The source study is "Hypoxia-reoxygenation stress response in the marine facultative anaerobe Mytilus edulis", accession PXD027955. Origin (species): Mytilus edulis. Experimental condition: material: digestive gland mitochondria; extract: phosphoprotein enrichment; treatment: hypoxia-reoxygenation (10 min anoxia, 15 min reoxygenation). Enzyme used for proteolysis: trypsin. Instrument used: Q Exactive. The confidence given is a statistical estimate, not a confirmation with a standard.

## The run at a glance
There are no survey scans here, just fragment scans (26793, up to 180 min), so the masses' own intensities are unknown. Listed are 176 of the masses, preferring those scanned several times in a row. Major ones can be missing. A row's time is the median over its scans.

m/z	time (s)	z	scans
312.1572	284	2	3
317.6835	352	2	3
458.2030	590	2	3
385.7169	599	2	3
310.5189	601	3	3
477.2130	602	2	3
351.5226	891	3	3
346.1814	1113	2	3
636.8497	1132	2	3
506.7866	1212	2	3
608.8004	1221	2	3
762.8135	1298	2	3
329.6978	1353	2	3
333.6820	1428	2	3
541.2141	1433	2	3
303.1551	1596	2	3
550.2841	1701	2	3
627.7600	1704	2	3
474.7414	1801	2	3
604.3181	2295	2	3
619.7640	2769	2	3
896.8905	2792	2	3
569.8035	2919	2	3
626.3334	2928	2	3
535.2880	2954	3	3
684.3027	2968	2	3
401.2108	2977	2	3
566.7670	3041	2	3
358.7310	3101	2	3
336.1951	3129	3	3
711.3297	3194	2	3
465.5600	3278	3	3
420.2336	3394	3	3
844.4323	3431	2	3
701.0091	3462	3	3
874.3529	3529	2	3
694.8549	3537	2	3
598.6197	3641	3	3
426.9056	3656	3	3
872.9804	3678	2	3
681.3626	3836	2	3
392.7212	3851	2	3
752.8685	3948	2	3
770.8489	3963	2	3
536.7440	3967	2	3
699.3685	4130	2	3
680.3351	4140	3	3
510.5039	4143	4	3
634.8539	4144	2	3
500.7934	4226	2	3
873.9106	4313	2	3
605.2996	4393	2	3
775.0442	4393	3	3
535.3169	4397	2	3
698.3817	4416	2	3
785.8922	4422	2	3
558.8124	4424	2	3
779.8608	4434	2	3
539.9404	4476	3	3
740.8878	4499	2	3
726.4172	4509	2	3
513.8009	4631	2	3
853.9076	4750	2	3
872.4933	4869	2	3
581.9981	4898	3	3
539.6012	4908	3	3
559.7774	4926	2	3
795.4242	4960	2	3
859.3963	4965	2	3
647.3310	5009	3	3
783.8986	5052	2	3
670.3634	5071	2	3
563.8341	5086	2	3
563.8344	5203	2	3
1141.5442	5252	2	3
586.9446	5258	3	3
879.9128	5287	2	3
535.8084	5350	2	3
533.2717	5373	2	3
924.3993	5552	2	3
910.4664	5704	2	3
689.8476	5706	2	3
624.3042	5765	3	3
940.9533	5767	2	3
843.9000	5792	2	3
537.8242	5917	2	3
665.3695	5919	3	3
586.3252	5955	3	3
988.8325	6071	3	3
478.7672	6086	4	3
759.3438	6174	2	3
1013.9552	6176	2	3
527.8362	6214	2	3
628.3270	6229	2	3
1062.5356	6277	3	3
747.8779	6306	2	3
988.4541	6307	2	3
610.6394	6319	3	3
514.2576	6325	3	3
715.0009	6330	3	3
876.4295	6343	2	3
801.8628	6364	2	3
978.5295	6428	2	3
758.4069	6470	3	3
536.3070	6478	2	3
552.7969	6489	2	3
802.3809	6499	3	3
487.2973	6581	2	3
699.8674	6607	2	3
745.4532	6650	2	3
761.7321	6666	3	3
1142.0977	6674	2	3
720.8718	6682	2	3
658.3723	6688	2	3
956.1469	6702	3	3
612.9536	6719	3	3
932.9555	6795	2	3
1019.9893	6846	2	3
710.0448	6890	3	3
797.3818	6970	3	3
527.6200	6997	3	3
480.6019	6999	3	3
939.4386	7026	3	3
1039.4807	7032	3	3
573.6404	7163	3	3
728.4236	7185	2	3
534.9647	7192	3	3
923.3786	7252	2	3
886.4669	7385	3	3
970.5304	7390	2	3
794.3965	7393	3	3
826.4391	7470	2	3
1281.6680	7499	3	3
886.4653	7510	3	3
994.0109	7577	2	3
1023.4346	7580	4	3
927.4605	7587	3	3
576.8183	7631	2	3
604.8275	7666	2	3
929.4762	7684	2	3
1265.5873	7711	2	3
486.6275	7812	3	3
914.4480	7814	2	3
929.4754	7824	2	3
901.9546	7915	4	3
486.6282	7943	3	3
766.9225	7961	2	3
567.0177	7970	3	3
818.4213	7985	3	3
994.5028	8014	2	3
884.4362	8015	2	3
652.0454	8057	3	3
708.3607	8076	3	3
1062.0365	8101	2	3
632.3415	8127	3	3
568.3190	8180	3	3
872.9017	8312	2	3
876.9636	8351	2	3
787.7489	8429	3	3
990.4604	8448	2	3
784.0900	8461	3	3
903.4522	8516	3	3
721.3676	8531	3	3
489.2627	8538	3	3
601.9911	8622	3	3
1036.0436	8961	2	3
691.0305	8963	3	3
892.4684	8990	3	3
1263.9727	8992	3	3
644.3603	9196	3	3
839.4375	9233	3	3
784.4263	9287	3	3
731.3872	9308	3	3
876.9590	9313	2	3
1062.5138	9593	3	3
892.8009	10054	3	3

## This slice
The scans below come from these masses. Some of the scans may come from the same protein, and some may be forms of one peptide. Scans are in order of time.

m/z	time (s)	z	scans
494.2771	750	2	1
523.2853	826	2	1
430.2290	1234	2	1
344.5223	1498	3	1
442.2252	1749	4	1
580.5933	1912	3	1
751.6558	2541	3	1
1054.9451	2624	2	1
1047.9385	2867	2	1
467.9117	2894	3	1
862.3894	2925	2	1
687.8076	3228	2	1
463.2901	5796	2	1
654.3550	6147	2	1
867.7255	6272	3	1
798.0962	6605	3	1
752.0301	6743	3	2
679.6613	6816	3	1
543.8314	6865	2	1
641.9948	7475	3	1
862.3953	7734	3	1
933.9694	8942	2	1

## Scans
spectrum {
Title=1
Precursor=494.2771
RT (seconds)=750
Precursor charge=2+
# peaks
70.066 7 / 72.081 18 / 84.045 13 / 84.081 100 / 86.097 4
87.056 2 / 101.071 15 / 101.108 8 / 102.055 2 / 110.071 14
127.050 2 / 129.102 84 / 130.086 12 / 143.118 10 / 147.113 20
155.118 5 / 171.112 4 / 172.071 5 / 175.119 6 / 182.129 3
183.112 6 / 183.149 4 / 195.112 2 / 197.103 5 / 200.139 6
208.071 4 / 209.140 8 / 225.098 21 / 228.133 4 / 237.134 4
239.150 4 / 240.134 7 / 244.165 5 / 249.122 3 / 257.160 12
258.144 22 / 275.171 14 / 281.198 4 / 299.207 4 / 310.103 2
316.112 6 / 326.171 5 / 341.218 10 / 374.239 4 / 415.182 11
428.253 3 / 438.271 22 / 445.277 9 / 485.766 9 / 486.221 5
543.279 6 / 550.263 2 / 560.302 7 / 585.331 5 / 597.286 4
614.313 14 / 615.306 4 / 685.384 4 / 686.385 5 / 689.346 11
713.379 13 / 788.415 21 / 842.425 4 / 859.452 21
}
Fragment assignments: {"147.113": "y1 +K", "275.171": "y2 +Q", "374.239": "y3 +V", "445.277": "y4 +A", "560.302": "y5 +D", "689.346": "y6 +E", "788.415": "y7 +V", "859.452": "y8 +A", "200.139": "b2 +KA", "299.207": "b3 +V", "428.253": "b4 +E", "543.279": "b5 +D", "614.313": "b6 +A", "713.379": "b7 +V", "129.102": "y1-H2O", "130.086": "y1-NH3", "257.160": "y2-H2O", "258.144": "y2-NH3", "842.425": "y8-NH3", "182.129": "b2-H2O", "183.112": "b2-NH3", "281.198": "b3-H2O", "597.286": "b6-NH3", "101.108": "a1", "685.384": "a7", "485.766": "precursor-NH3++", "316.112": "int. EDA", "415.182": "int. AVED", "72.081": "V immonium", "84.045": "E-H2O immonium", "84.081": "K-NH3 immonium", "101.071": "Q immonium", "102.055": "E immonium"}
Likeliest peptide: KAVEDAVQK, near certain

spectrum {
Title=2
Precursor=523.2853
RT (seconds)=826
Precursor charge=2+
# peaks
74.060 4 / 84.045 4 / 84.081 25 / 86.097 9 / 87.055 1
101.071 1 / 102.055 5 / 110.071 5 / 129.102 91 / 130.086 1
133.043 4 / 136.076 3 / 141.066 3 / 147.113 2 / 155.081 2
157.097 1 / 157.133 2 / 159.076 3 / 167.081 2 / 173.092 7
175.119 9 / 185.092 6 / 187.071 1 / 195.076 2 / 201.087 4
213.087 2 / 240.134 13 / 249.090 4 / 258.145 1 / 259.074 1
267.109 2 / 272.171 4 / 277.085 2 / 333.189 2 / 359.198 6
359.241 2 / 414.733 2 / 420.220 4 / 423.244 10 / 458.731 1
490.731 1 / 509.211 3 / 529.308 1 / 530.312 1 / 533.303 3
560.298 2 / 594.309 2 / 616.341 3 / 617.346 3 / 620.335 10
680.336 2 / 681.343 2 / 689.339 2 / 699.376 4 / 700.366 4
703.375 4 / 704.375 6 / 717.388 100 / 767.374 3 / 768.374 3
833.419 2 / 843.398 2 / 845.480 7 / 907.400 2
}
Fragment assignments: {"175.119": "y1 +R", "333.189": "y3 +GT", "420.220": "y4 +S", "533.303": "y5 +L", "620.335": "y6 +S", "717.388": "y7 +P", "359.198": "y7++", "845.480": "y8 +K", "423.244": "y8++", "201.087": "b2 +AE", "699.376": "y7-H2O", "700.366": "y7-NH3", "414.733": "y8-NH3++", "173.092": "a2", "141.066": "int. GT-H2O", "157.097": "int. PS-CO", "159.076": "int. GT", "167.081": "int. PS-H2O", "185.092": "int. PS", "240.134": "int. EK-H2O", "258.145": "int. EK", "74.060": "T immonium", "84.045": "E-H2O immonium", "84.081": "K-NH3 immonium", "86.097": "L/I immonium", "102.055": "E immonium"}
Likeliest peptide: AEKPSLSGTR, near certain

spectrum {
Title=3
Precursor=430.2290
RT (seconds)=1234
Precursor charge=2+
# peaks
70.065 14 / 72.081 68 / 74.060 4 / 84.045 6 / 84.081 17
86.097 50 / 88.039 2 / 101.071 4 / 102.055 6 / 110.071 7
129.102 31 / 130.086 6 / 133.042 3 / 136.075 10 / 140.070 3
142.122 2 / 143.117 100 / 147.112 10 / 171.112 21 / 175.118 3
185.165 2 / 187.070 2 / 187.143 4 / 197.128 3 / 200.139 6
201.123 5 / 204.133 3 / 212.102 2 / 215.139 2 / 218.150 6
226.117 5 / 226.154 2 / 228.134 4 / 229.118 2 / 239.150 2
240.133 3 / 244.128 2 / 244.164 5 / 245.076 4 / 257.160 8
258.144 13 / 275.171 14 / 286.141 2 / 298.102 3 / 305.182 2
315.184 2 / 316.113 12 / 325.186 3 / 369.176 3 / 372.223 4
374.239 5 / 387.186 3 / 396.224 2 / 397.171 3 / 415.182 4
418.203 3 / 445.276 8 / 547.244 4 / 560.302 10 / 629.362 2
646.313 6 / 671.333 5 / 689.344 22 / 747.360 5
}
Relative to scan 1, this peptide measures about 128.10 Da lighter. Recurring here: that scan's y1, y2, y3, y4, y5 and y6. Moved by the same mass: scan 1's b3 to 171.112 (b2 here), b5 to 415.182 (b4 here).
Fragment assignments: {"147.112": "y1 +K", "275.171": "y2 +Q", "374.239": "y3 +V", "445.276": "y4 +A", "560.302": "y5 +D", "689.344": "y6 +E", "171.112": "b2 +AV", "415.182": "b4 +ED", "129.102": "y1-H2O", "130.086": "y1-NH3", "257.160": "y2-H2O", "258.144": "y2-NH3", "671.333": "y6-H2O", "397.171": "b4-H2O", "143.117": "a2", "387.186": "a4", "187.070": "int. DA", "200.139": "int. VQ-CO", "201.123": "int. VE-CO", "228.134": "int. VQ", "229.118": "int. VE", "245.076": "int. ED", "286.141": "int. DAV", "298.102": "int. EDA-H2O", "316.113": "int. EDA", "72.081": "V immonium", "84.045": "E-H2O immonium", "84.081": "K-NH3 immonium", "88.039": "D immonium", "101.071": "Q immonium", "102.055": "E immonium"}
Likeliest peptide: AVEDAVQK, near certain

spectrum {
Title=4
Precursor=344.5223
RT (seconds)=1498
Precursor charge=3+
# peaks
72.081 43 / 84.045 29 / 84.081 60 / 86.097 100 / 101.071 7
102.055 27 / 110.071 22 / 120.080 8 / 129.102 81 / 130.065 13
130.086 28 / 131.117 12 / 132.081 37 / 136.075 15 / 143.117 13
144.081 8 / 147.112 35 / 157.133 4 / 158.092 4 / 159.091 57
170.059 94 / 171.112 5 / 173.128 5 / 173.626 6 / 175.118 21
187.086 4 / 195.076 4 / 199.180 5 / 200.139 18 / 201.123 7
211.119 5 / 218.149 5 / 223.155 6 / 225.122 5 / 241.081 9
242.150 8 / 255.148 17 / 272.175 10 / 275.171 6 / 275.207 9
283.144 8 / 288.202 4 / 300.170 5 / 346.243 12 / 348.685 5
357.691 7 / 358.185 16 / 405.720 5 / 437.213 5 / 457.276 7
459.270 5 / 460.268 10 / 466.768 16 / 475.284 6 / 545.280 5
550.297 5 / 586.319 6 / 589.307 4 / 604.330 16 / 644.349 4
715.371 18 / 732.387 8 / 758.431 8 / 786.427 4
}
Fragment assignments: {"147.112": "y1 +K", "275.207": "y2 +K", "346.243": "y3 +A", "173.626": "y3++", "475.284": "y4 +E", "604.330": "y5 +E", "732.387": "y6 +Q", "300.170": "b2 +WL", "129.102": "y1-H2O", "130.086": "y1-NH3", "457.276": "y4-H2O", "586.319": "y5-H2O", "357.691": "y6-H2O++", "358.185": "y6-NH3++", "272.175": "a2", "84.045": "E-H2O immonium", "84.081": "K-NH3 immonium", "86.097": "L/I immonium", "101.071": "Q immonium", "102.055": "E immonium", "159.091": "W immonium"}
Likeliest peptide: WLQEEAKK, near certain

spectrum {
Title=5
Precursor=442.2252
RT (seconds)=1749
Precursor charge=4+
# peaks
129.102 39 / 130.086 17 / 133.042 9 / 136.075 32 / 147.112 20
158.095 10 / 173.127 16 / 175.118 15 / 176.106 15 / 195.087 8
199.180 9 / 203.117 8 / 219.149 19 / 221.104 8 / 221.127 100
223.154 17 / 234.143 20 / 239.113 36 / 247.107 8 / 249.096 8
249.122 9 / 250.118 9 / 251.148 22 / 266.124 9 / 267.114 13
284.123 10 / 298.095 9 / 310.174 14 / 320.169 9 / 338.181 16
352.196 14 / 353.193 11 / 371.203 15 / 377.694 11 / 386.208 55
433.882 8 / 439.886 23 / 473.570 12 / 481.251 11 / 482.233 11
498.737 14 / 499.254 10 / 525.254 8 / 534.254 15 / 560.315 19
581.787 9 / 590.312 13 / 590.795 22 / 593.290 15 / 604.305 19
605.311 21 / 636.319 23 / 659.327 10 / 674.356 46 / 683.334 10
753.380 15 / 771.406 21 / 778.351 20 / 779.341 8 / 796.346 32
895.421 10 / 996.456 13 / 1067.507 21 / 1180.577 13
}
Fragment assignments: {"147.112": "y1 +K", "234.143": "y2 +S", "371.203": "y3 +H", "499.254": "y4 +Q", "636.319": "y5 +H", "796.346": "y6 +C(+57.02)", "266.124": "y6+++", "895.421": "y7 +V", "996.456": "y8 +T", "498.737": "y8++", "1067.507": "y9 +A", "534.254": "y9++", "1180.577": "y10 +L", "590.795": "y10++", "659.327": "y11++ +H", "439.886": "y11+++", "473.570": "y12+++ +T", "249.122": "b2 +TF", "129.102": "y1-H2O", "130.086": "y1-NH3", "353.193": "y3-H2O", "481.251": "y4-H2O", "482.233": "y4-NH3", "778.351": "y6-H2O", "525.254": "y9-H2O++", "581.787": "y10-H2O++", "221.127": "a2", "221.104": "int. TH-H2O", "223.154": "int. HL-CO", "239.113": "int. TH", "251.148": "int. HL", "298.095": "int. C(+57.02)H", "320.169": "int. VTH-H2O", "338.181": "int. VTH", "352.196": "int. THL", "133.042": "C(cam) immonium"}
Likeliest peptide: TFVTHLATVC(+57.02)HQHSK, near certain

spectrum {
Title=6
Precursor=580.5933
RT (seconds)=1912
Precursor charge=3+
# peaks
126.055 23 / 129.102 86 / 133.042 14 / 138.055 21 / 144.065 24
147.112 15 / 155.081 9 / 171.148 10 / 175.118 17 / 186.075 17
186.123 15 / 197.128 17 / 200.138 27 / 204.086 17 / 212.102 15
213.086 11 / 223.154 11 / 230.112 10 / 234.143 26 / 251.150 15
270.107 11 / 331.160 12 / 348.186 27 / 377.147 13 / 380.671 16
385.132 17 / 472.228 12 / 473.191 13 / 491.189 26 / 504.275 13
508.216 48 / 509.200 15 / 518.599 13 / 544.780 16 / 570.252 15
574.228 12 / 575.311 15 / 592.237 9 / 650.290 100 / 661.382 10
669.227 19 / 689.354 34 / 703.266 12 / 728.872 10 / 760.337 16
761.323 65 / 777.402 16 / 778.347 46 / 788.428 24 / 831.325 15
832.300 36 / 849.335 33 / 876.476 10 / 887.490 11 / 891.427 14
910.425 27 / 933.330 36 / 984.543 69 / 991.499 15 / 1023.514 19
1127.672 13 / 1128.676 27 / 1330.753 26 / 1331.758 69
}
Fragment assignments: {"147.112": "y1 +K", "234.143": "y2 +S", "348.186": "y3 +N", "508.216": "y4 +C(+57.02)", "650.290": "y6 +AA", "778.347": "y7 +Q", "891.427": "y8 +L", "230.112": "b3 +ASA", "377.147": "b4 +M(+15.99)", "491.189": "b5 +N", "592.237": "b6 +T", "849.335": "b8 +QE", "129.102": "y1-H2O", "331.160": "y3-NH3", "760.337": "y7-H2O", "761.323": "y7-NH3", "380.671": "y7-H2O++", "212.102": "b3-H2O", "574.228": "b6-H2O", "703.266": "b7-NH3", "831.325": "b8-H2O", "133.042": "C(cam) immonium"}
Likeliest peptide: ASAM(+15.99)NTQELQAAC(+57.02)NSK, near certain

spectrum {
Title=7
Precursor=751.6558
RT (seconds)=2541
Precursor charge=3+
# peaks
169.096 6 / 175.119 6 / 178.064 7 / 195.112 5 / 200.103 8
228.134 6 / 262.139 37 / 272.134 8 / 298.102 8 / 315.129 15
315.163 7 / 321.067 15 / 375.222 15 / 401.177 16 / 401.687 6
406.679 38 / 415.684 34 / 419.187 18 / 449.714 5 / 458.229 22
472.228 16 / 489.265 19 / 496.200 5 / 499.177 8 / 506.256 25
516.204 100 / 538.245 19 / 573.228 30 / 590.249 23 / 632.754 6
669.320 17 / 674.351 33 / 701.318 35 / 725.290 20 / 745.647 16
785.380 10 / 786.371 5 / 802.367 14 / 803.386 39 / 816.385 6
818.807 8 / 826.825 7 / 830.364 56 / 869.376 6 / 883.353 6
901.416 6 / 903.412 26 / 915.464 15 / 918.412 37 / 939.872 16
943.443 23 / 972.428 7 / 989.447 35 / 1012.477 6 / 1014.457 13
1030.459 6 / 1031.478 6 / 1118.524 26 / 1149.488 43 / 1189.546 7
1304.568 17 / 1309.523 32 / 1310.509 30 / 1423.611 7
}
Fragment assignments: {"262.139": "y2 +DK", "375.222": "y3 +L", "489.265": "y4 +N", "674.351": "y6 +GQ", "803.386": "y7 +E", "918.412": "y8 +D", "989.447": "y9 +A", "1149.488": "y10 +C(+57.02)", "1309.523": "y11 +C(+57.02)", "272.134": "b2 +RD", "401.177": "b3 +E", "516.204": "b4 +N(+0.98)", "573.228": "b5 +G", "701.318": "b6 +K", "830.364": "b7 +E", "415.684": "b7++", "943.443": "b8 +I", "472.228": "b8++", "725.290": "b12++", "785.380": "y7-H2O", "786.371": "y7-NH3", "972.428": "y9-NH3", "499.177": "b4-NH3", "406.679": "b7-H2O++", "802.367": "a7", "745.647": "precursor-NH3+++", "228.134": "int. NL", "315.129": "int. EGQ", "315.163": "int. GKE", "321.067": "int. C(+57.02)C(+57.02)"}
Likeliest peptide: RDEN(+0.98)GKEIC(+57.02)C(+57.02)ADEGQNLDK isolated at M+1, very likely

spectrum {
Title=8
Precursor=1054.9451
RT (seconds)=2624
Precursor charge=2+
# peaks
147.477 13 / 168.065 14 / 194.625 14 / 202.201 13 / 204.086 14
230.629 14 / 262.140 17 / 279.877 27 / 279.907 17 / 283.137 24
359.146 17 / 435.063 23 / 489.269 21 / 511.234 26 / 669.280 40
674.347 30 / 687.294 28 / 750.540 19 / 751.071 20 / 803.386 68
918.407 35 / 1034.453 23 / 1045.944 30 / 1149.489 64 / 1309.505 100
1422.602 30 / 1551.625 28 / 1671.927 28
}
Fragment assignments: {"262.140": "y2 +DK", "489.269": "y4 +NL", "674.347": "y6 +GQ", "803.386": "y7 +E", "918.407": "y8 +D", "1149.489": "y10 +C(+57.02)A", "1309.505": "y11 +C(+57.02)", "1422.602": "y12 +I", "1551.625": "y13 +E", "687.294": "b6", "669.280": "b6-H2O", "1045.944": "precursor-H2O++"}
Likeliest peptide: EENGKEIC(+57.02)C(+57.02)ADEGQNLDK, near certain

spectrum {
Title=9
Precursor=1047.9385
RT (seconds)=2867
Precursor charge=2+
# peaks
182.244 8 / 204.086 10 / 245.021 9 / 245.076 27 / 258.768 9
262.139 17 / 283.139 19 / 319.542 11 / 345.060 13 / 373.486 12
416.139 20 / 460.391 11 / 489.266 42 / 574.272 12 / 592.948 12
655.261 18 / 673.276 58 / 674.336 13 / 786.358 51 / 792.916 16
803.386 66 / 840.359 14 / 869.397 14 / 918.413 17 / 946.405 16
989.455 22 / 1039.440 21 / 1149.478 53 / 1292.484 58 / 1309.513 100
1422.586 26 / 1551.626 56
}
Fragment assignments: {"262.139": "y2 +DK", "489.266": "y4 +NL", "674.336": "y6 +GQ", "803.386": "y7 +E", "918.413": "y8 +D", "989.455": "y9 +A", "1149.478": "y10 +C(+57.02)", "1309.513": "y11 +C(+57.02)", "655.261": "y11++", "1422.586": "y12 +I", "1551.626": "y13 +E", "840.359": "y14++ +K", "245.076": "b2 +DE", "416.139": "b4 +NG", "673.276": "b6 +KE", "786.358": "b7 +I", "946.405": "b8 +C(+57.02)", "1292.484": "b11 +C(+57.02)AD"}
Likeliest peptide: DENGKEIC(+57.02)C(+57.02)ADEGQNLDK, near certain

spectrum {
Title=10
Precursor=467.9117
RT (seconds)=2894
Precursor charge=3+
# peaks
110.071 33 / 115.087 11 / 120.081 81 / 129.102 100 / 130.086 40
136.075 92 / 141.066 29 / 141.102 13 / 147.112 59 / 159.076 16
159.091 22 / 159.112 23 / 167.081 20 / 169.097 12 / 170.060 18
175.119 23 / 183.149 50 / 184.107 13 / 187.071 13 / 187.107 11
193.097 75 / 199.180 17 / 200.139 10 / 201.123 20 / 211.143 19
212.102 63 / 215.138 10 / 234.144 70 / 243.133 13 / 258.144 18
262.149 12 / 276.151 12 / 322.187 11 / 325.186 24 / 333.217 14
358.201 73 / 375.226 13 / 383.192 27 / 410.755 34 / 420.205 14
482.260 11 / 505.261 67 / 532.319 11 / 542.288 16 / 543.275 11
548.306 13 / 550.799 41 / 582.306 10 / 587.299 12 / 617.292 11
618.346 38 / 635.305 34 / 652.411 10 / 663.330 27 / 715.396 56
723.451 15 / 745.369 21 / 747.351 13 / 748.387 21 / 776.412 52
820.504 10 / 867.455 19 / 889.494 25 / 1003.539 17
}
Fragment assignments: {"147.112": "y1 +K", "234.144": "y2 +S", "420.205": "y4 +AD", "548.306": "y5 +K", "663.330": "y6 +D", "776.412": "y7 +L", "889.494": "y8 +I", "1003.539": "y9 +N", "550.799": "y10++ +P", "187.107": "b2 +VS", "129.102": "y1-H2O", "130.086": "y1-NH3", "542.288": "y10-NH3++", "169.097": "b2-H2O", "159.112": "a2", "325.186": "int. PNI"}
Likeliest peptide: VSDPNILDKADSK, near certain

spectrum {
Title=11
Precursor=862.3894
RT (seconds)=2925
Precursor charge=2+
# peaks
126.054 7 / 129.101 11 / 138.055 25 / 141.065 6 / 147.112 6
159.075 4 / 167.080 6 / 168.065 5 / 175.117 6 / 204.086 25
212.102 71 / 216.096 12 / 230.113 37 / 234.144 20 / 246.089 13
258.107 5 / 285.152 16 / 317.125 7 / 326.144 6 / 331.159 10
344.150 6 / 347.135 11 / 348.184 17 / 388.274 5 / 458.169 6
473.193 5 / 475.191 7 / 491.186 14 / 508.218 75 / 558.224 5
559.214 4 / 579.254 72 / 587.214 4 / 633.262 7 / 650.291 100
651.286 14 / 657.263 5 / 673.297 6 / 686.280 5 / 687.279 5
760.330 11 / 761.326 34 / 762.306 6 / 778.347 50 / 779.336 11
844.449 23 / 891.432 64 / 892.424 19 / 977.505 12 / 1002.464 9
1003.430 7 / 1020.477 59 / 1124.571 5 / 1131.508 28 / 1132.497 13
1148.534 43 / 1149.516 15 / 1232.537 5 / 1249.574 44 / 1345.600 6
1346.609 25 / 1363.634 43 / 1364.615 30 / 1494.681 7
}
Against scan 6, the neutral mass is about 15.99 Da lighter. The peaks in common include that scan's b3, y1, y2, y3, y4, y6, y7 and y8. Shifted by that mass: that scan's b5 to 475.191.
Fragment assignments: {"147.112": "y1 +K", "234.144": "y2 +S", "348.184": "y3 +N", "508.218": "y4 +C(+57.02)", "579.254": "y5 +A", "650.291": "y6 +A", "778.347": "y7 +Q", "891.432": "y8 +L", "1020.477": "y9 +E", "1148.534": "y10 +Q", "1249.574": "y11 +T", "1363.634": "y12 +N", "1494.681": "y13 +M", "159.075": "b2 +AS", "230.113": "b3 +A", "475.191": "b5 +MN", "129.101": "y1-H2O", "331.159": "y3-NH3", "491.186": "y4-NH3", "633.262": "y6-NH3", "760.330": "y7-H2O", "761.326": "y7-NH3", "1002.464": "y9-H2O", "1131.508": "y10-NH3", "1345.600": "y12-H2O", "1346.609": "y12-NH3", "141.065": "b2-H2O", "212.102": "b3-H2O", "458.169": "b5-NH3", "558.224": "b6-H2O", "559.214": "b6-NH3", "687.279": "b7-NH3", "216.096": "int. NT", "246.089": "int. MN", "258.107": "int. QE", "317.125": "int. AMN", "347.135": "int. MNT"}
Likeliest peptide: ASAMNTQELQAAC(+57.02)NSK, near certain

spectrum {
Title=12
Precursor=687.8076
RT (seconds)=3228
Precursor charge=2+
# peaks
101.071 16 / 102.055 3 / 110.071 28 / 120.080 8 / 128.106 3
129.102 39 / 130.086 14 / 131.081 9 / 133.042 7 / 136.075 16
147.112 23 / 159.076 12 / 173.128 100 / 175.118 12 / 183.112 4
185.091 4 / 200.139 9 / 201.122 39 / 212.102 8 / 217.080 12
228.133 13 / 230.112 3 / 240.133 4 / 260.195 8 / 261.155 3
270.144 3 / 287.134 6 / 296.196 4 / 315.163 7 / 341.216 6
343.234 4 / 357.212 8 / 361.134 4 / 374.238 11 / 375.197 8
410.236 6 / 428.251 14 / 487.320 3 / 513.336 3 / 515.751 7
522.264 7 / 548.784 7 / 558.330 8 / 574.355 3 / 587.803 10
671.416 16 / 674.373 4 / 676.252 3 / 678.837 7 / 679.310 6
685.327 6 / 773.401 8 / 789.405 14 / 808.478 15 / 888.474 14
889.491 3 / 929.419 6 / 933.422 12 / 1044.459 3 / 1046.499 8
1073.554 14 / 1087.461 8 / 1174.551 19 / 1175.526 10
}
Fragment assignments: {"147.112": "y1 +K", "261.155": "y2 +N", "375.197": "y3 +N", "522.264": "y4 +F", "685.327": "y5 +Y", "1087.461": "y9", "201.122": "b2 +TV", "129.102": "y1-H2O", "130.086": "y1-NH3", "183.112": "b2-H2O", "270.144": "b3-H2O", "173.128": "a2", "361.134": "int. SASD", "102.055": "E immonium", "120.080": "F immonium", "136.075": "Y immonium"}
Likeliest peptide: TVSASDEYFNNK, very likely

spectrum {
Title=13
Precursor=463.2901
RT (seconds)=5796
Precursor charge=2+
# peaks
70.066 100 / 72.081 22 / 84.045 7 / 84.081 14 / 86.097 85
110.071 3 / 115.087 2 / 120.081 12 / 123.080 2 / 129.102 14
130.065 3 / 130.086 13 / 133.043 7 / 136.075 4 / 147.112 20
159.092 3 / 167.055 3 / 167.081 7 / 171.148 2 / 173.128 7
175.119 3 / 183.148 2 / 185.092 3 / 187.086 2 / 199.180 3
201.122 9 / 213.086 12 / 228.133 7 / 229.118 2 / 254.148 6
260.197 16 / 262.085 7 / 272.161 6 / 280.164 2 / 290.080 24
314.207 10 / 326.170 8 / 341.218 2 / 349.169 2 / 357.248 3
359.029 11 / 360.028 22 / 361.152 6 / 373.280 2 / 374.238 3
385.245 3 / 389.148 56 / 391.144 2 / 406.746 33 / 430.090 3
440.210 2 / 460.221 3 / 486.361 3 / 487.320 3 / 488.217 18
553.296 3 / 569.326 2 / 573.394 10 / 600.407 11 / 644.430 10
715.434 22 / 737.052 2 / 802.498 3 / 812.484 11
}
Fragment assignments: {"147.112": "y1 +K", "260.197": "y2 +I", "374.238": "y3 +N", "487.320": "y4 +L", "600.407": "y5 +L", "715.434": "y6 +D", "812.484": "y7 +P", "406.746": "y7++", "326.170": "b3 +LPD", "129.102": "y1-H2O", "130.086": "y1-NH3", "183.148": "a2", "185.092": "int. PD-CO", "201.122": "int. DL-CO", "213.086": "int. PD", "228.133": "int. LN", "229.118": "int. DL", "341.218": "int. LLN", "553.296": "int. PDLLN", "70.066": "P immonium", "84.081": "K-NH3 immonium", "86.097": "L/I immonium"}
Likeliest peptide: LPDLLNIK, near certain

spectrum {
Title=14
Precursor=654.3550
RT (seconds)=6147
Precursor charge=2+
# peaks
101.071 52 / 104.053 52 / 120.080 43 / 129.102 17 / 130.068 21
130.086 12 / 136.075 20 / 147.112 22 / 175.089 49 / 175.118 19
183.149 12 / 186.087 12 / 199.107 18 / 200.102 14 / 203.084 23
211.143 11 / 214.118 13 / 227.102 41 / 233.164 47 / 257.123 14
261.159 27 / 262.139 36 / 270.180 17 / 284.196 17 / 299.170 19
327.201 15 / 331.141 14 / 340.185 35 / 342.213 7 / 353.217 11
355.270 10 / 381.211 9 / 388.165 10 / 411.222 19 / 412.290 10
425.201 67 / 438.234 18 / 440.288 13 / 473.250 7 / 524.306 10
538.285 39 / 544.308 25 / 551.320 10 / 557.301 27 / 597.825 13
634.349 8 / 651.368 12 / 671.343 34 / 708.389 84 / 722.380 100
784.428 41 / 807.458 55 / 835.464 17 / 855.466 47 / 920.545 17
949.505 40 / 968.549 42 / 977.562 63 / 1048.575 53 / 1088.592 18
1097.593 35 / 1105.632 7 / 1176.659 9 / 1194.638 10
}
Fragment assignments: {"147.112": "y1 +K", "262.139": "y2 +D", "425.201": "y3 +Y", "538.285": "y4 +I", "651.368": "y5 +L", "708.389": "y6 +G", "807.458": "y7 +V", "920.545": "y8 +L", "977.562": "y9 +G", "1176.659": "y11 +AQ", "203.084": "b2 +MA", "331.141": "b3 +Q", "388.165": "b4 +G", "129.102": "y1-H2O", "130.086": "y1-NH3", "1088.592": "y10-NH3", "544.308": "y10-H2O++", "175.089": "a2", "257.123": "int. AQG", "270.180": "int. GLV", "284.196": "int. GLI", "299.170": "int. QGL", "327.201": "int. GLVG", "101.071": "Q immonium", "104.053": "M immonium", "136.075": "Y immonium"}
Likeliest peptide: MAQGLVGLIYDK, near certain
Probable co-eluting peptide: FIVNLPSYTVR (2+), giving y1 175.118, b2 261.159, y6 722.380, y7 835.464, y8 949.505, y9 1048.575

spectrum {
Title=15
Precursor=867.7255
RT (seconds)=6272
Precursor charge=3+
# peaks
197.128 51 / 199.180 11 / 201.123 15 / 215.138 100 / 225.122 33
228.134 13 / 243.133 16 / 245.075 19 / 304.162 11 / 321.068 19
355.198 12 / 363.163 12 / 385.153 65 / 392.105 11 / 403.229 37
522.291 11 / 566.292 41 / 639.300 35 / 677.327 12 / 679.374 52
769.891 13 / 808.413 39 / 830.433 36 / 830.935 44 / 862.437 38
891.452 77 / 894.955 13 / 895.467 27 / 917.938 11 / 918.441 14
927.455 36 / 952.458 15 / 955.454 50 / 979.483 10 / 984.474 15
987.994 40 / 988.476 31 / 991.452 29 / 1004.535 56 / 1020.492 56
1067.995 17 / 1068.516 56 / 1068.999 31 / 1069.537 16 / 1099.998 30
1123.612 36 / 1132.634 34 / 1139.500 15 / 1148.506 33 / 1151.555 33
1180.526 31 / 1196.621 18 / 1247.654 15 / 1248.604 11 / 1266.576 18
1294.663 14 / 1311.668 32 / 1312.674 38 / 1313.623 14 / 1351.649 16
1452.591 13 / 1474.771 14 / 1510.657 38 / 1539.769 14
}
Fragment assignments: {"304.162": "y2 +ER", "403.229": "y3 +V", "566.292": "y4 +Y", "679.374": "y5 +L", "808.413": "y6 +E", "955.454": "y7 +M(+15.99)", "1196.621": "y9 +KL", "1311.668": "y10 +D", "769.891": "y12++ +NL", "862.437": "y14++ +GQ", "984.474": "y16++ +DE", "1099.998": "y18++ +C(+57.02)A", "243.133": "b2 +EI", "891.452": "y7-CH4SO", "1004.535": "y8-CH4SO", "1132.634": "y9-CH4SO", "1247.654": "y10-CH4SO", "830.433": "y14-CH4SO++", "917.938": "y15-H2O++", "918.441": "y15-NH3++", "225.122": "b2-H2O", "385.153": "b3-H2O", "215.138": "a2", "392.105": "int. C(+57.02)C(+57.02)A", "830.935": "y14-CH4SO++ isotope", "1312.674": "y10 isotope"}
Likeliest peptide: EIC(+57.02)C(+57.02)ADEGQNLDKLM(+15.99)ELYVER, near certain

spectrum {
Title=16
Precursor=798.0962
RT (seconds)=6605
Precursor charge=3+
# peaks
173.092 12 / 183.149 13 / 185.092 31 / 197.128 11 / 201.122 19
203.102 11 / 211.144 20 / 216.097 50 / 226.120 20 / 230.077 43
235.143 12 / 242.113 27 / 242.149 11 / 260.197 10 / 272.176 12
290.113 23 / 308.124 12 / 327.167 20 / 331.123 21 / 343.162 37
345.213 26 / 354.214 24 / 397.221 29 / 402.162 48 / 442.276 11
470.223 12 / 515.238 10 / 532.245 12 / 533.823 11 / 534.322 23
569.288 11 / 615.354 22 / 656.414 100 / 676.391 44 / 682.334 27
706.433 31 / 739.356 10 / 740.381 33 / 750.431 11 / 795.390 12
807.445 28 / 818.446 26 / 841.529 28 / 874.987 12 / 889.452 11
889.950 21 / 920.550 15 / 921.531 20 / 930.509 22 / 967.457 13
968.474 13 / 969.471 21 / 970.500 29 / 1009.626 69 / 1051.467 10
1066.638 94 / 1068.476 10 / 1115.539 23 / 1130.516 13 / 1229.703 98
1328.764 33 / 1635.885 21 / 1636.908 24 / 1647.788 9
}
Fragment assignments: {"260.197": "y2 +IK", "656.414": "y5 +PLW", "841.529": "y7 +GK", "1009.626": "y9 +PA", "1066.638": "y10 +G", "533.823": "y10++", "1229.703": "y11 +Y", "615.354": "y11++", "1328.764": "y12 +V", "1635.885": "y15 +GSY", "818.446": "y15++", "874.987": "y16++ +L", "173.092": "b2 +AT", "402.162": "b4 +ND", "930.509": "y17-NH3++", "739.356": "b7-NH3", "795.390": "b8-H2O", "183.149": "int. PL-CO", "211.144": "int. PL", "216.097": "int. TN", "226.120": "int. GPA", "230.077": "int. ND", "242.149": "int. LQ", "290.113": "int. GSY-H2O", "308.124": "int. GSY", "331.123": "int. TND", "343.162": "int. NDL", "354.214": "int. PAGK", "397.221": "int. PLW", "534.322": "y10++ isotope"}
Likeliest peptide: ATNDLQLGSYVYGPAGKPLWIK isolated at M+1, likely; or ATNDLQLGSYVYGPAGKPLWLK isolated at M+1, long shot
Leucine and isoleucine cannot be told apart here.

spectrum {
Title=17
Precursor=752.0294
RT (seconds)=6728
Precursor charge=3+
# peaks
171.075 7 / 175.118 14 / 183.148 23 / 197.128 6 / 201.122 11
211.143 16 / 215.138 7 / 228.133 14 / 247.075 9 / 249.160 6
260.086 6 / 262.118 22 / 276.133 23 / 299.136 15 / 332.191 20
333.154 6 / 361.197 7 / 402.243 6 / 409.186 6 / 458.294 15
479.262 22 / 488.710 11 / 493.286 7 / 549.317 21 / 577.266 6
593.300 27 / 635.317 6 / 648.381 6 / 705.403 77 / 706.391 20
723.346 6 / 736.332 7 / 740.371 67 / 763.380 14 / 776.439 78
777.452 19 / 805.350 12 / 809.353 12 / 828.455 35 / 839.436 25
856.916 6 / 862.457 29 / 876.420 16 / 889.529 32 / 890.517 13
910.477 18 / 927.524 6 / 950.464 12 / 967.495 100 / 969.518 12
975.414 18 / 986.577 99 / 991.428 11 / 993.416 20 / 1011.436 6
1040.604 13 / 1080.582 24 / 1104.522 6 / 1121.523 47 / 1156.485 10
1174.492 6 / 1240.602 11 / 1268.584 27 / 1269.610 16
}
Fragment assignments: {"332.191": "y3 +NAK", "479.262": "y4 +F", "593.300": "y5 +N", "740.371": "y6 +F", "839.436": "y7 +V", "910.477": "y8 +A", "967.495": "y9 +G", "1080.582": "y10 +I", "276.133": "b2 +FQ", "333.154": "b3 +G", "736.332": "b7", "1011.436": "b10 +STS", "1174.492": "b11 +Y", "201.122": "y2-NH3", "723.346": "y6-NH3", "950.464": "y9-NH3", "805.350": "b8-H2O", "993.416": "b10-H2O", "1156.485": "b11-H2O", "228.133": "int. GAV", "409.186": "int. FNF"}
Likeliest peptide: FQGSSTQSTSYIGAVFNFNAK, near certain

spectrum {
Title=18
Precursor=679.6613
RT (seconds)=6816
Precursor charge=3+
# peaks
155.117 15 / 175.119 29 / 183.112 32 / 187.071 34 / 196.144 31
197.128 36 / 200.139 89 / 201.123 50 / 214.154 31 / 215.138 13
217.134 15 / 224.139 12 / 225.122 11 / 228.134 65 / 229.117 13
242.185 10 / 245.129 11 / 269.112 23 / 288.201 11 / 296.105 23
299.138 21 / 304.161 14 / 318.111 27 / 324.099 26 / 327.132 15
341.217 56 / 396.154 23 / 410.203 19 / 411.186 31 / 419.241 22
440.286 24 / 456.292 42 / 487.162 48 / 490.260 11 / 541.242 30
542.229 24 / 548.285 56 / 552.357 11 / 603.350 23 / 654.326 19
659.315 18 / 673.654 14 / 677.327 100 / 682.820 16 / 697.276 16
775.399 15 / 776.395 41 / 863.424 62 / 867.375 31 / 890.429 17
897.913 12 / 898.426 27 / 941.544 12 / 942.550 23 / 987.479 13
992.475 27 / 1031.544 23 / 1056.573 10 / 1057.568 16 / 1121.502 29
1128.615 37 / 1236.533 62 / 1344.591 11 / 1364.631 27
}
Fragment assignments: {"175.119": "y1 +R", "288.201": "y2 +L", "419.241": "y3 +M", "548.285": "y4 +E", "677.327": "y5 +E", "776.395": "y6 +V", "863.424": "y7 +S", "992.475": "y8 +E", "1121.502": "y9 +E", "1236.533": "y10 +D", "1364.631": "y11 +K", "682.820": "y11++", "897.913": "y15++", "659.315": "y5-H2O", "224.139": "b2-H2O", "225.122": "b2-NH3", "410.203": "b4-H2O", "411.186": "b4-NH3", "541.242": "b5-H2O", "542.229": "b5-NH3", "654.326": "b6-H2O", "898.426": "b8-NH3", "214.154": "a2", "673.654": "precursor-NH3+++", "187.071": "int. GE", "201.123": "int. VE-CO", "217.134": "int. MI-CO", "229.117": "int. VE", "242.185": "int. IK", "245.129": "int. MI", "318.111": "int. GEM"}
Likeliest peptide: QLGEMIKDEESVEEMLR isolated at M+1, near certain

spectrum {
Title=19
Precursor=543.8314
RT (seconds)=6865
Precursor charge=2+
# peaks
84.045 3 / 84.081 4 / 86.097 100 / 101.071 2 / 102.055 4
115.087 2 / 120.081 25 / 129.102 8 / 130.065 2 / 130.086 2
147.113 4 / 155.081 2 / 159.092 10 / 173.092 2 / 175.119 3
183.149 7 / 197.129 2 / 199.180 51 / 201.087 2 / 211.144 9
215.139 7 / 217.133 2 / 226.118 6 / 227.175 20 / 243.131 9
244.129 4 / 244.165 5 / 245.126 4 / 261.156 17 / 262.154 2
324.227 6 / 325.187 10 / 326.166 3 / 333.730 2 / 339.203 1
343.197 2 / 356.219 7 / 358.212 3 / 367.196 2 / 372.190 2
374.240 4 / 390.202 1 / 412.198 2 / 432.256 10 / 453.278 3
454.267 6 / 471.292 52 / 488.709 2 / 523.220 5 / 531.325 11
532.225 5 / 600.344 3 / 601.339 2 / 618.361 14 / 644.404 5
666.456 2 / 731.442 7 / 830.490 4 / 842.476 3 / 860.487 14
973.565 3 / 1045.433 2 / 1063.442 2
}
Fragment assignments: {"147.113": "y1 +K", "261.156": "y2 +N", "374.240": "y3 +L", "471.292": "y4 +P", "618.361": "y5 +F", "731.442": "y6 +L", "860.487": "y7 +E", "973.565": "y8 +L", "227.175": "b2 +LL", "356.219": "b3 +E", "129.102": "y1-H2O", "130.086": "y1-NH3", "244.129": "y2-NH3", "453.278": "y4-H2O", "454.267": "y4-NH3", "601.339": "y5-NH3", "842.476": "y7-H2O", "199.180": "a2", "183.149": "int. PL-CO", "211.144": "int. PL", "215.139": "int. LE-CO", "217.133": "int. FP-CO", "243.131": "int. LE", "245.126": "int. FP", "325.187": "int. PLN", "358.212": "int. LFP", "372.190": "int. ELF-H2O", "390.202": "int. ELF", "84.045": "E-H2O immonium", "84.081": "K-NH3 immonium", "86.097": "L/I immonium", "102.055": "E immonium", "120.081": "F immonium"}
Likeliest peptide: LLELFPLNK, near certain

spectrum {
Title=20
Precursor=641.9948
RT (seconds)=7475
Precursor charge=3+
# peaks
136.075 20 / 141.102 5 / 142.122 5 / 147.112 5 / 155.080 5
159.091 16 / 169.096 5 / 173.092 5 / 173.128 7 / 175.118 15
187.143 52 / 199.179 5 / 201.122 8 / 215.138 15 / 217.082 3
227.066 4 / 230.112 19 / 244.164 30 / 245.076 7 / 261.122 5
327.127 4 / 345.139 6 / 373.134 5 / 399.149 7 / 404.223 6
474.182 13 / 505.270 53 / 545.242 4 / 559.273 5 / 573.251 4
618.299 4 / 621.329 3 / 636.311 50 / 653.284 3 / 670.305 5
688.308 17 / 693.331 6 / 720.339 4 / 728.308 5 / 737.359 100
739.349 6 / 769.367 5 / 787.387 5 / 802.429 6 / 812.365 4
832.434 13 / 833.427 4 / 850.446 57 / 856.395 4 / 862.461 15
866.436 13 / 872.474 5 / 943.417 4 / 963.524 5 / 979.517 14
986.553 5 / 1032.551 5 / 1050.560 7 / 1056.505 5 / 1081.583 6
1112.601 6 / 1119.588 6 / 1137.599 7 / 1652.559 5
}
Fragment assignments: {"175.118": "y1 +R", "404.223": "y3 +QT", "505.270": "y4 +T", "636.311": "y5 +M", "737.359": "y6 +T", "850.446": "y7 +L", "963.524": "y8 +L", "1050.560": "y9 +S", "1137.599": "y10 +S", "215.138": "b2 +TI", "559.273": "b5 +TQD", "688.308": "b6 +E", "787.387": "b7 +V", "618.299": "y5-H2O", "720.339": "y6-NH3", "832.434": "y7-H2O", "833.427": "y7-NH3", "1032.551": "y9-H2O", "1119.588": "y10-H2O", "670.305": "b6-H2O", "769.367": "b7-H2O", "856.395": "b8-H2O", "1056.505": "b10-H2O", "187.143": "a2", "173.128": "int. SL-CO", "201.122": "int. SL", "217.082": "int. DE-CO", "227.066": "int. DE-H2O", "230.112": "int. TQ", "245.076": "int. DE", "327.127": "int. TQD-H2O", "345.139": "int. TQD", "373.134": "int. QDE", "474.182": "int. TQDE"}
Likeliest peptide: TITQDEVSSLLTMTQTR, near certain

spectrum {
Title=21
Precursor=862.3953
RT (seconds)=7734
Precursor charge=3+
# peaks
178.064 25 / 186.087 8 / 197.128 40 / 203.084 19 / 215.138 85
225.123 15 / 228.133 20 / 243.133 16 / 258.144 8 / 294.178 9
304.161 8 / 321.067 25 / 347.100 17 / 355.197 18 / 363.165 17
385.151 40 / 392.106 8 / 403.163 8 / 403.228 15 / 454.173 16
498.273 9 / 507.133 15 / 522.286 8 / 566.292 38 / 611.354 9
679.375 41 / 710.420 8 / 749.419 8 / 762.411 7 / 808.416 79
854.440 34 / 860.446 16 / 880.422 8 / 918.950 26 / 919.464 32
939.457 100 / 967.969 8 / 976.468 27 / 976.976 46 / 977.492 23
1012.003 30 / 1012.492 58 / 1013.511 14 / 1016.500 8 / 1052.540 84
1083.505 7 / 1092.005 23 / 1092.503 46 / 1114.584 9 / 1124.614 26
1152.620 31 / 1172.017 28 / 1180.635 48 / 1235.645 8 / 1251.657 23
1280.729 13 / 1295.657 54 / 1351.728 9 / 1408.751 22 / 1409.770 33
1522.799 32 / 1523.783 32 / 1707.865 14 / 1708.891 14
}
Relative to scan 15, this peptide measures about 15.99 Da lighter. The peaks in common include scan 15's b2, y2, y3, y4, y5 and y6. Moved by the same mass, divided by the ion's charge: scan 15's y7 to 939.457, y9 to 1180.635, y10 to 1295.657, y14++ to 854.440, y16++ to 976.468.
Fragment assignments: {"304.161": "y2 +ER", "403.228": "y3 +V", "566.292": "y4 +Y", "679.375": "y5 +L", "808.416": "y6 +E", "939.457": "y7 +M", "1052.540": "y8 +L", "1180.635": "y9 +K", "1295.657": "y10 +D", "1408.751": "y11 +L", "1522.799": "y12 +N", "1707.865": "y14 +GQ", "854.440": "y14++", "918.950": "y15++ +E", "976.468": "y16++ +D", "1092.005": "y18++ +C(+57.02)A", "1172.017": "y19++ +C(+57.02)", "243.133": "b2 +EI", "403.163": "b3 +C(+57.02)", "225.123": "b2-H2O", "385.151": "b3-H2O", "215.138": "a2", "186.087": "int. GQ", "228.133": "int. NL", "321.067": "int. C(+57.02)C(+57.02)", "347.100": "int. C(+57.02)AD", "392.106": "int. C(+57.02)C(+57.02)A", "507.133": "int. C(+57.02)C(+57.02)AD", "976.976": "y16++ isotope", "1092.503": "y18++ isotope"}
Likeliest peptide: EIC(+57.02)C(+57.02)ADEGQNLDKLMELYVER, near certain

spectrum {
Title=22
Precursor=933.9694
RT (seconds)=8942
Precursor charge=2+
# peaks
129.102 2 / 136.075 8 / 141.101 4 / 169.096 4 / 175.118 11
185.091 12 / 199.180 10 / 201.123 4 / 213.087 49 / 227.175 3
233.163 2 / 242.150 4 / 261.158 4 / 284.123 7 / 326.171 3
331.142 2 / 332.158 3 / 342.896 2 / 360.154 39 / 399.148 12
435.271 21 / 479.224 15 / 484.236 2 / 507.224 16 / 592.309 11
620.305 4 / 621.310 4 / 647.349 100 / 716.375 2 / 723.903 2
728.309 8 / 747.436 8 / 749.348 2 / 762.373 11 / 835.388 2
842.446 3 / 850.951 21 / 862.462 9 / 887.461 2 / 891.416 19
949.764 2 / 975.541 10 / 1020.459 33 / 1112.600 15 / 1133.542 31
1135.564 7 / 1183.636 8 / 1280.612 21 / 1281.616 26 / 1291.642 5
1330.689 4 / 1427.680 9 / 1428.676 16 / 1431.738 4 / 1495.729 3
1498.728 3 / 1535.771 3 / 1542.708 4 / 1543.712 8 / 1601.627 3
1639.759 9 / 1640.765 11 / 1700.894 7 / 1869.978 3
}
Fragment assignments: {"175.118": "y1 +R", "435.271": "y3 +FL", "647.349": "y5 +PD", "762.373": "y6 +D", "891.416": "y7 +E", "1020.459": "y8 +E", "1133.542": "y9 +L", "1280.612": "y10 +F", "1427.680": "y11 +F", "1542.708": "y12 +D", "1639.759": "y13 +P", "227.175": "b2 +LL", "199.180": "a2", "185.091": "int. PD-CO", "213.087": "int. PD", "233.163": "int. FL-CO", "261.158": "int. FL", "326.171": "int. LPD", "360.154": "int. PDF", "507.224": "int. PDFF", "620.305": "int. PDFFL", "749.348": "int. PDFFLE", "621.310": "int. PDFFL isotope", "1281.616": "y10 isotope", "1428.676": "y11 isotope", "1543.712": "y12 isotope", "1640.765": "y13 isotope"}
Likeliest peptide: LLPDFFLEEDPDFLR isolated at M+1, near certain

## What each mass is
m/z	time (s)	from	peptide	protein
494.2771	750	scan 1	KAVEDAVQK	Hydroxysteroid dehydrogenase-like protein 2 (A0A8S3U654)
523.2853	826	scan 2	AEKPSLSGTR	5MP1/2-like HEAT domain-containing protein (A0A8S3RS40)
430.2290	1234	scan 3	AVEDAVQK	Hydroxysteroid dehydrogenase-like protein 2 (A0A8S3U654)
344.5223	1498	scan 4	WLQEEAKK	Elongation factor Ts, mitochondrial (A0A8S3U5U0)
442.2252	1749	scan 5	TFVTHLATVC(+57.02)HQHSK	Elongation factor Ts, mitochondrial (A0A8S3U5U0)
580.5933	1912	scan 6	ASAM(+15.99)NTQELQAAC(+57.02)NSK	a variant or close relative of TNFSF10 (A0A8S3PV99)
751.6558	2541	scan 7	RDEN(+0.98)GKEIC(+57.02)C(+57.02)ADEGQNLDK isolated at M+1	a variant or close relative of TNFSF10 (A0A8S3PV99)
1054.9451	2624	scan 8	EENGKEIC(+57.02)C(+57.02)ADEGQNLDK	TNFSF10 (A0A8S3PV99)
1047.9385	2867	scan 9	DENGKEIC(+57.02)C(+57.02)ADEGQNLDK	a variant or close relative of TNFSF10 (A0A8S3PV99)
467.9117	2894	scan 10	VSDPNILDKADSK	TNFSF10 (A0A8S3PV99)
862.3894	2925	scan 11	ASAMNTQELQAAC(+57.02)NSK	a variant or close relative of TNFSF10 (A0A8S3PV99)
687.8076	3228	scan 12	TVSASDEYFNNK	Elongation factor Ts, mitochondrial (A0A8S3U5U0)
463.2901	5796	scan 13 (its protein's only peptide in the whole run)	LPDLLNIK	SYNJ2BP (A0A8S3RZI4) (rests on one peptide)
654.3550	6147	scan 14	MAQGLVGLIYDK	Elongation factor Ts, mitochondrial (A0A8S3U5U0)
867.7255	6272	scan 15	EIC(+57.02)C(+57.02)ADEGQNLDKLM(+15.99)ELYVER	TNFSF10 (A0A8S3PV99)
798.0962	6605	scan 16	ATNDLQLGSYVYGPAGKPLWIK isolated at M+1 (I or L uncertain)	Elongation factor Ts, mitochondrial (A0A8S3U5U0)
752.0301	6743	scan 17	FQGSSTQSTSYIGAVFNFNAK	TNFSF10 (A0A8S3PV99)
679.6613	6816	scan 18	QLGEMIKDEESVEEMLR isolated at M+1	5MP1/2-like HEAT domain-containing protein (A0A8S3RS40)
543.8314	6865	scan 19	LLELFPLNK	5MP1/2-like HEAT domain-containing protein (A0A8S3RS40)
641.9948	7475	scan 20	TITQDEVSSLLTMTQTR	Transmembrane protein 214 (A0A8S3SJX2)
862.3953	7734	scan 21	EIC(+57.02)C(+57.02)ADEGQNLDKLMELYVER	TNFSF10 (A0A8S3PV99)
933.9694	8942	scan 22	LLPDFFLEEDPDFLR isolated at M+1	Hydroxysteroid dehydrogenase-like protein 2 (A0A8S3U654)

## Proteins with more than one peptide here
- Scans 1, 3 and 22: 3 peptides of Hydroxysteroid dehydrogenase-like protein 2 (MEDL_53305, A0A8S3U654). These scans cover residues 83-91 and 283-297 of its 410 residues.
- Scans 2, 18 and 19: 3 peptides of 5MP1/2-like HEAT domain-containing protein (MEDL_25034, A0A8S3RS40). These scans cover residues 5-14, 219-227 and 264-280 of its 313 residues.
- Scans 4, 5, 12, 14 and 16: 5 peptides of Elongation factor Ts, mitochondrial (MEDL_53439, A0A8S3U5U0). These scans cover residues 184-195, 672-679, 693-704, 727-741 and 793-814 of its 972 residues.
- Scans 6, 7, 8, 9, 10, 11, 15, 17 and 21: 7 peptides of TNFSF10 (MEDL_3071, A0A8S3PV99) or of its close relatives.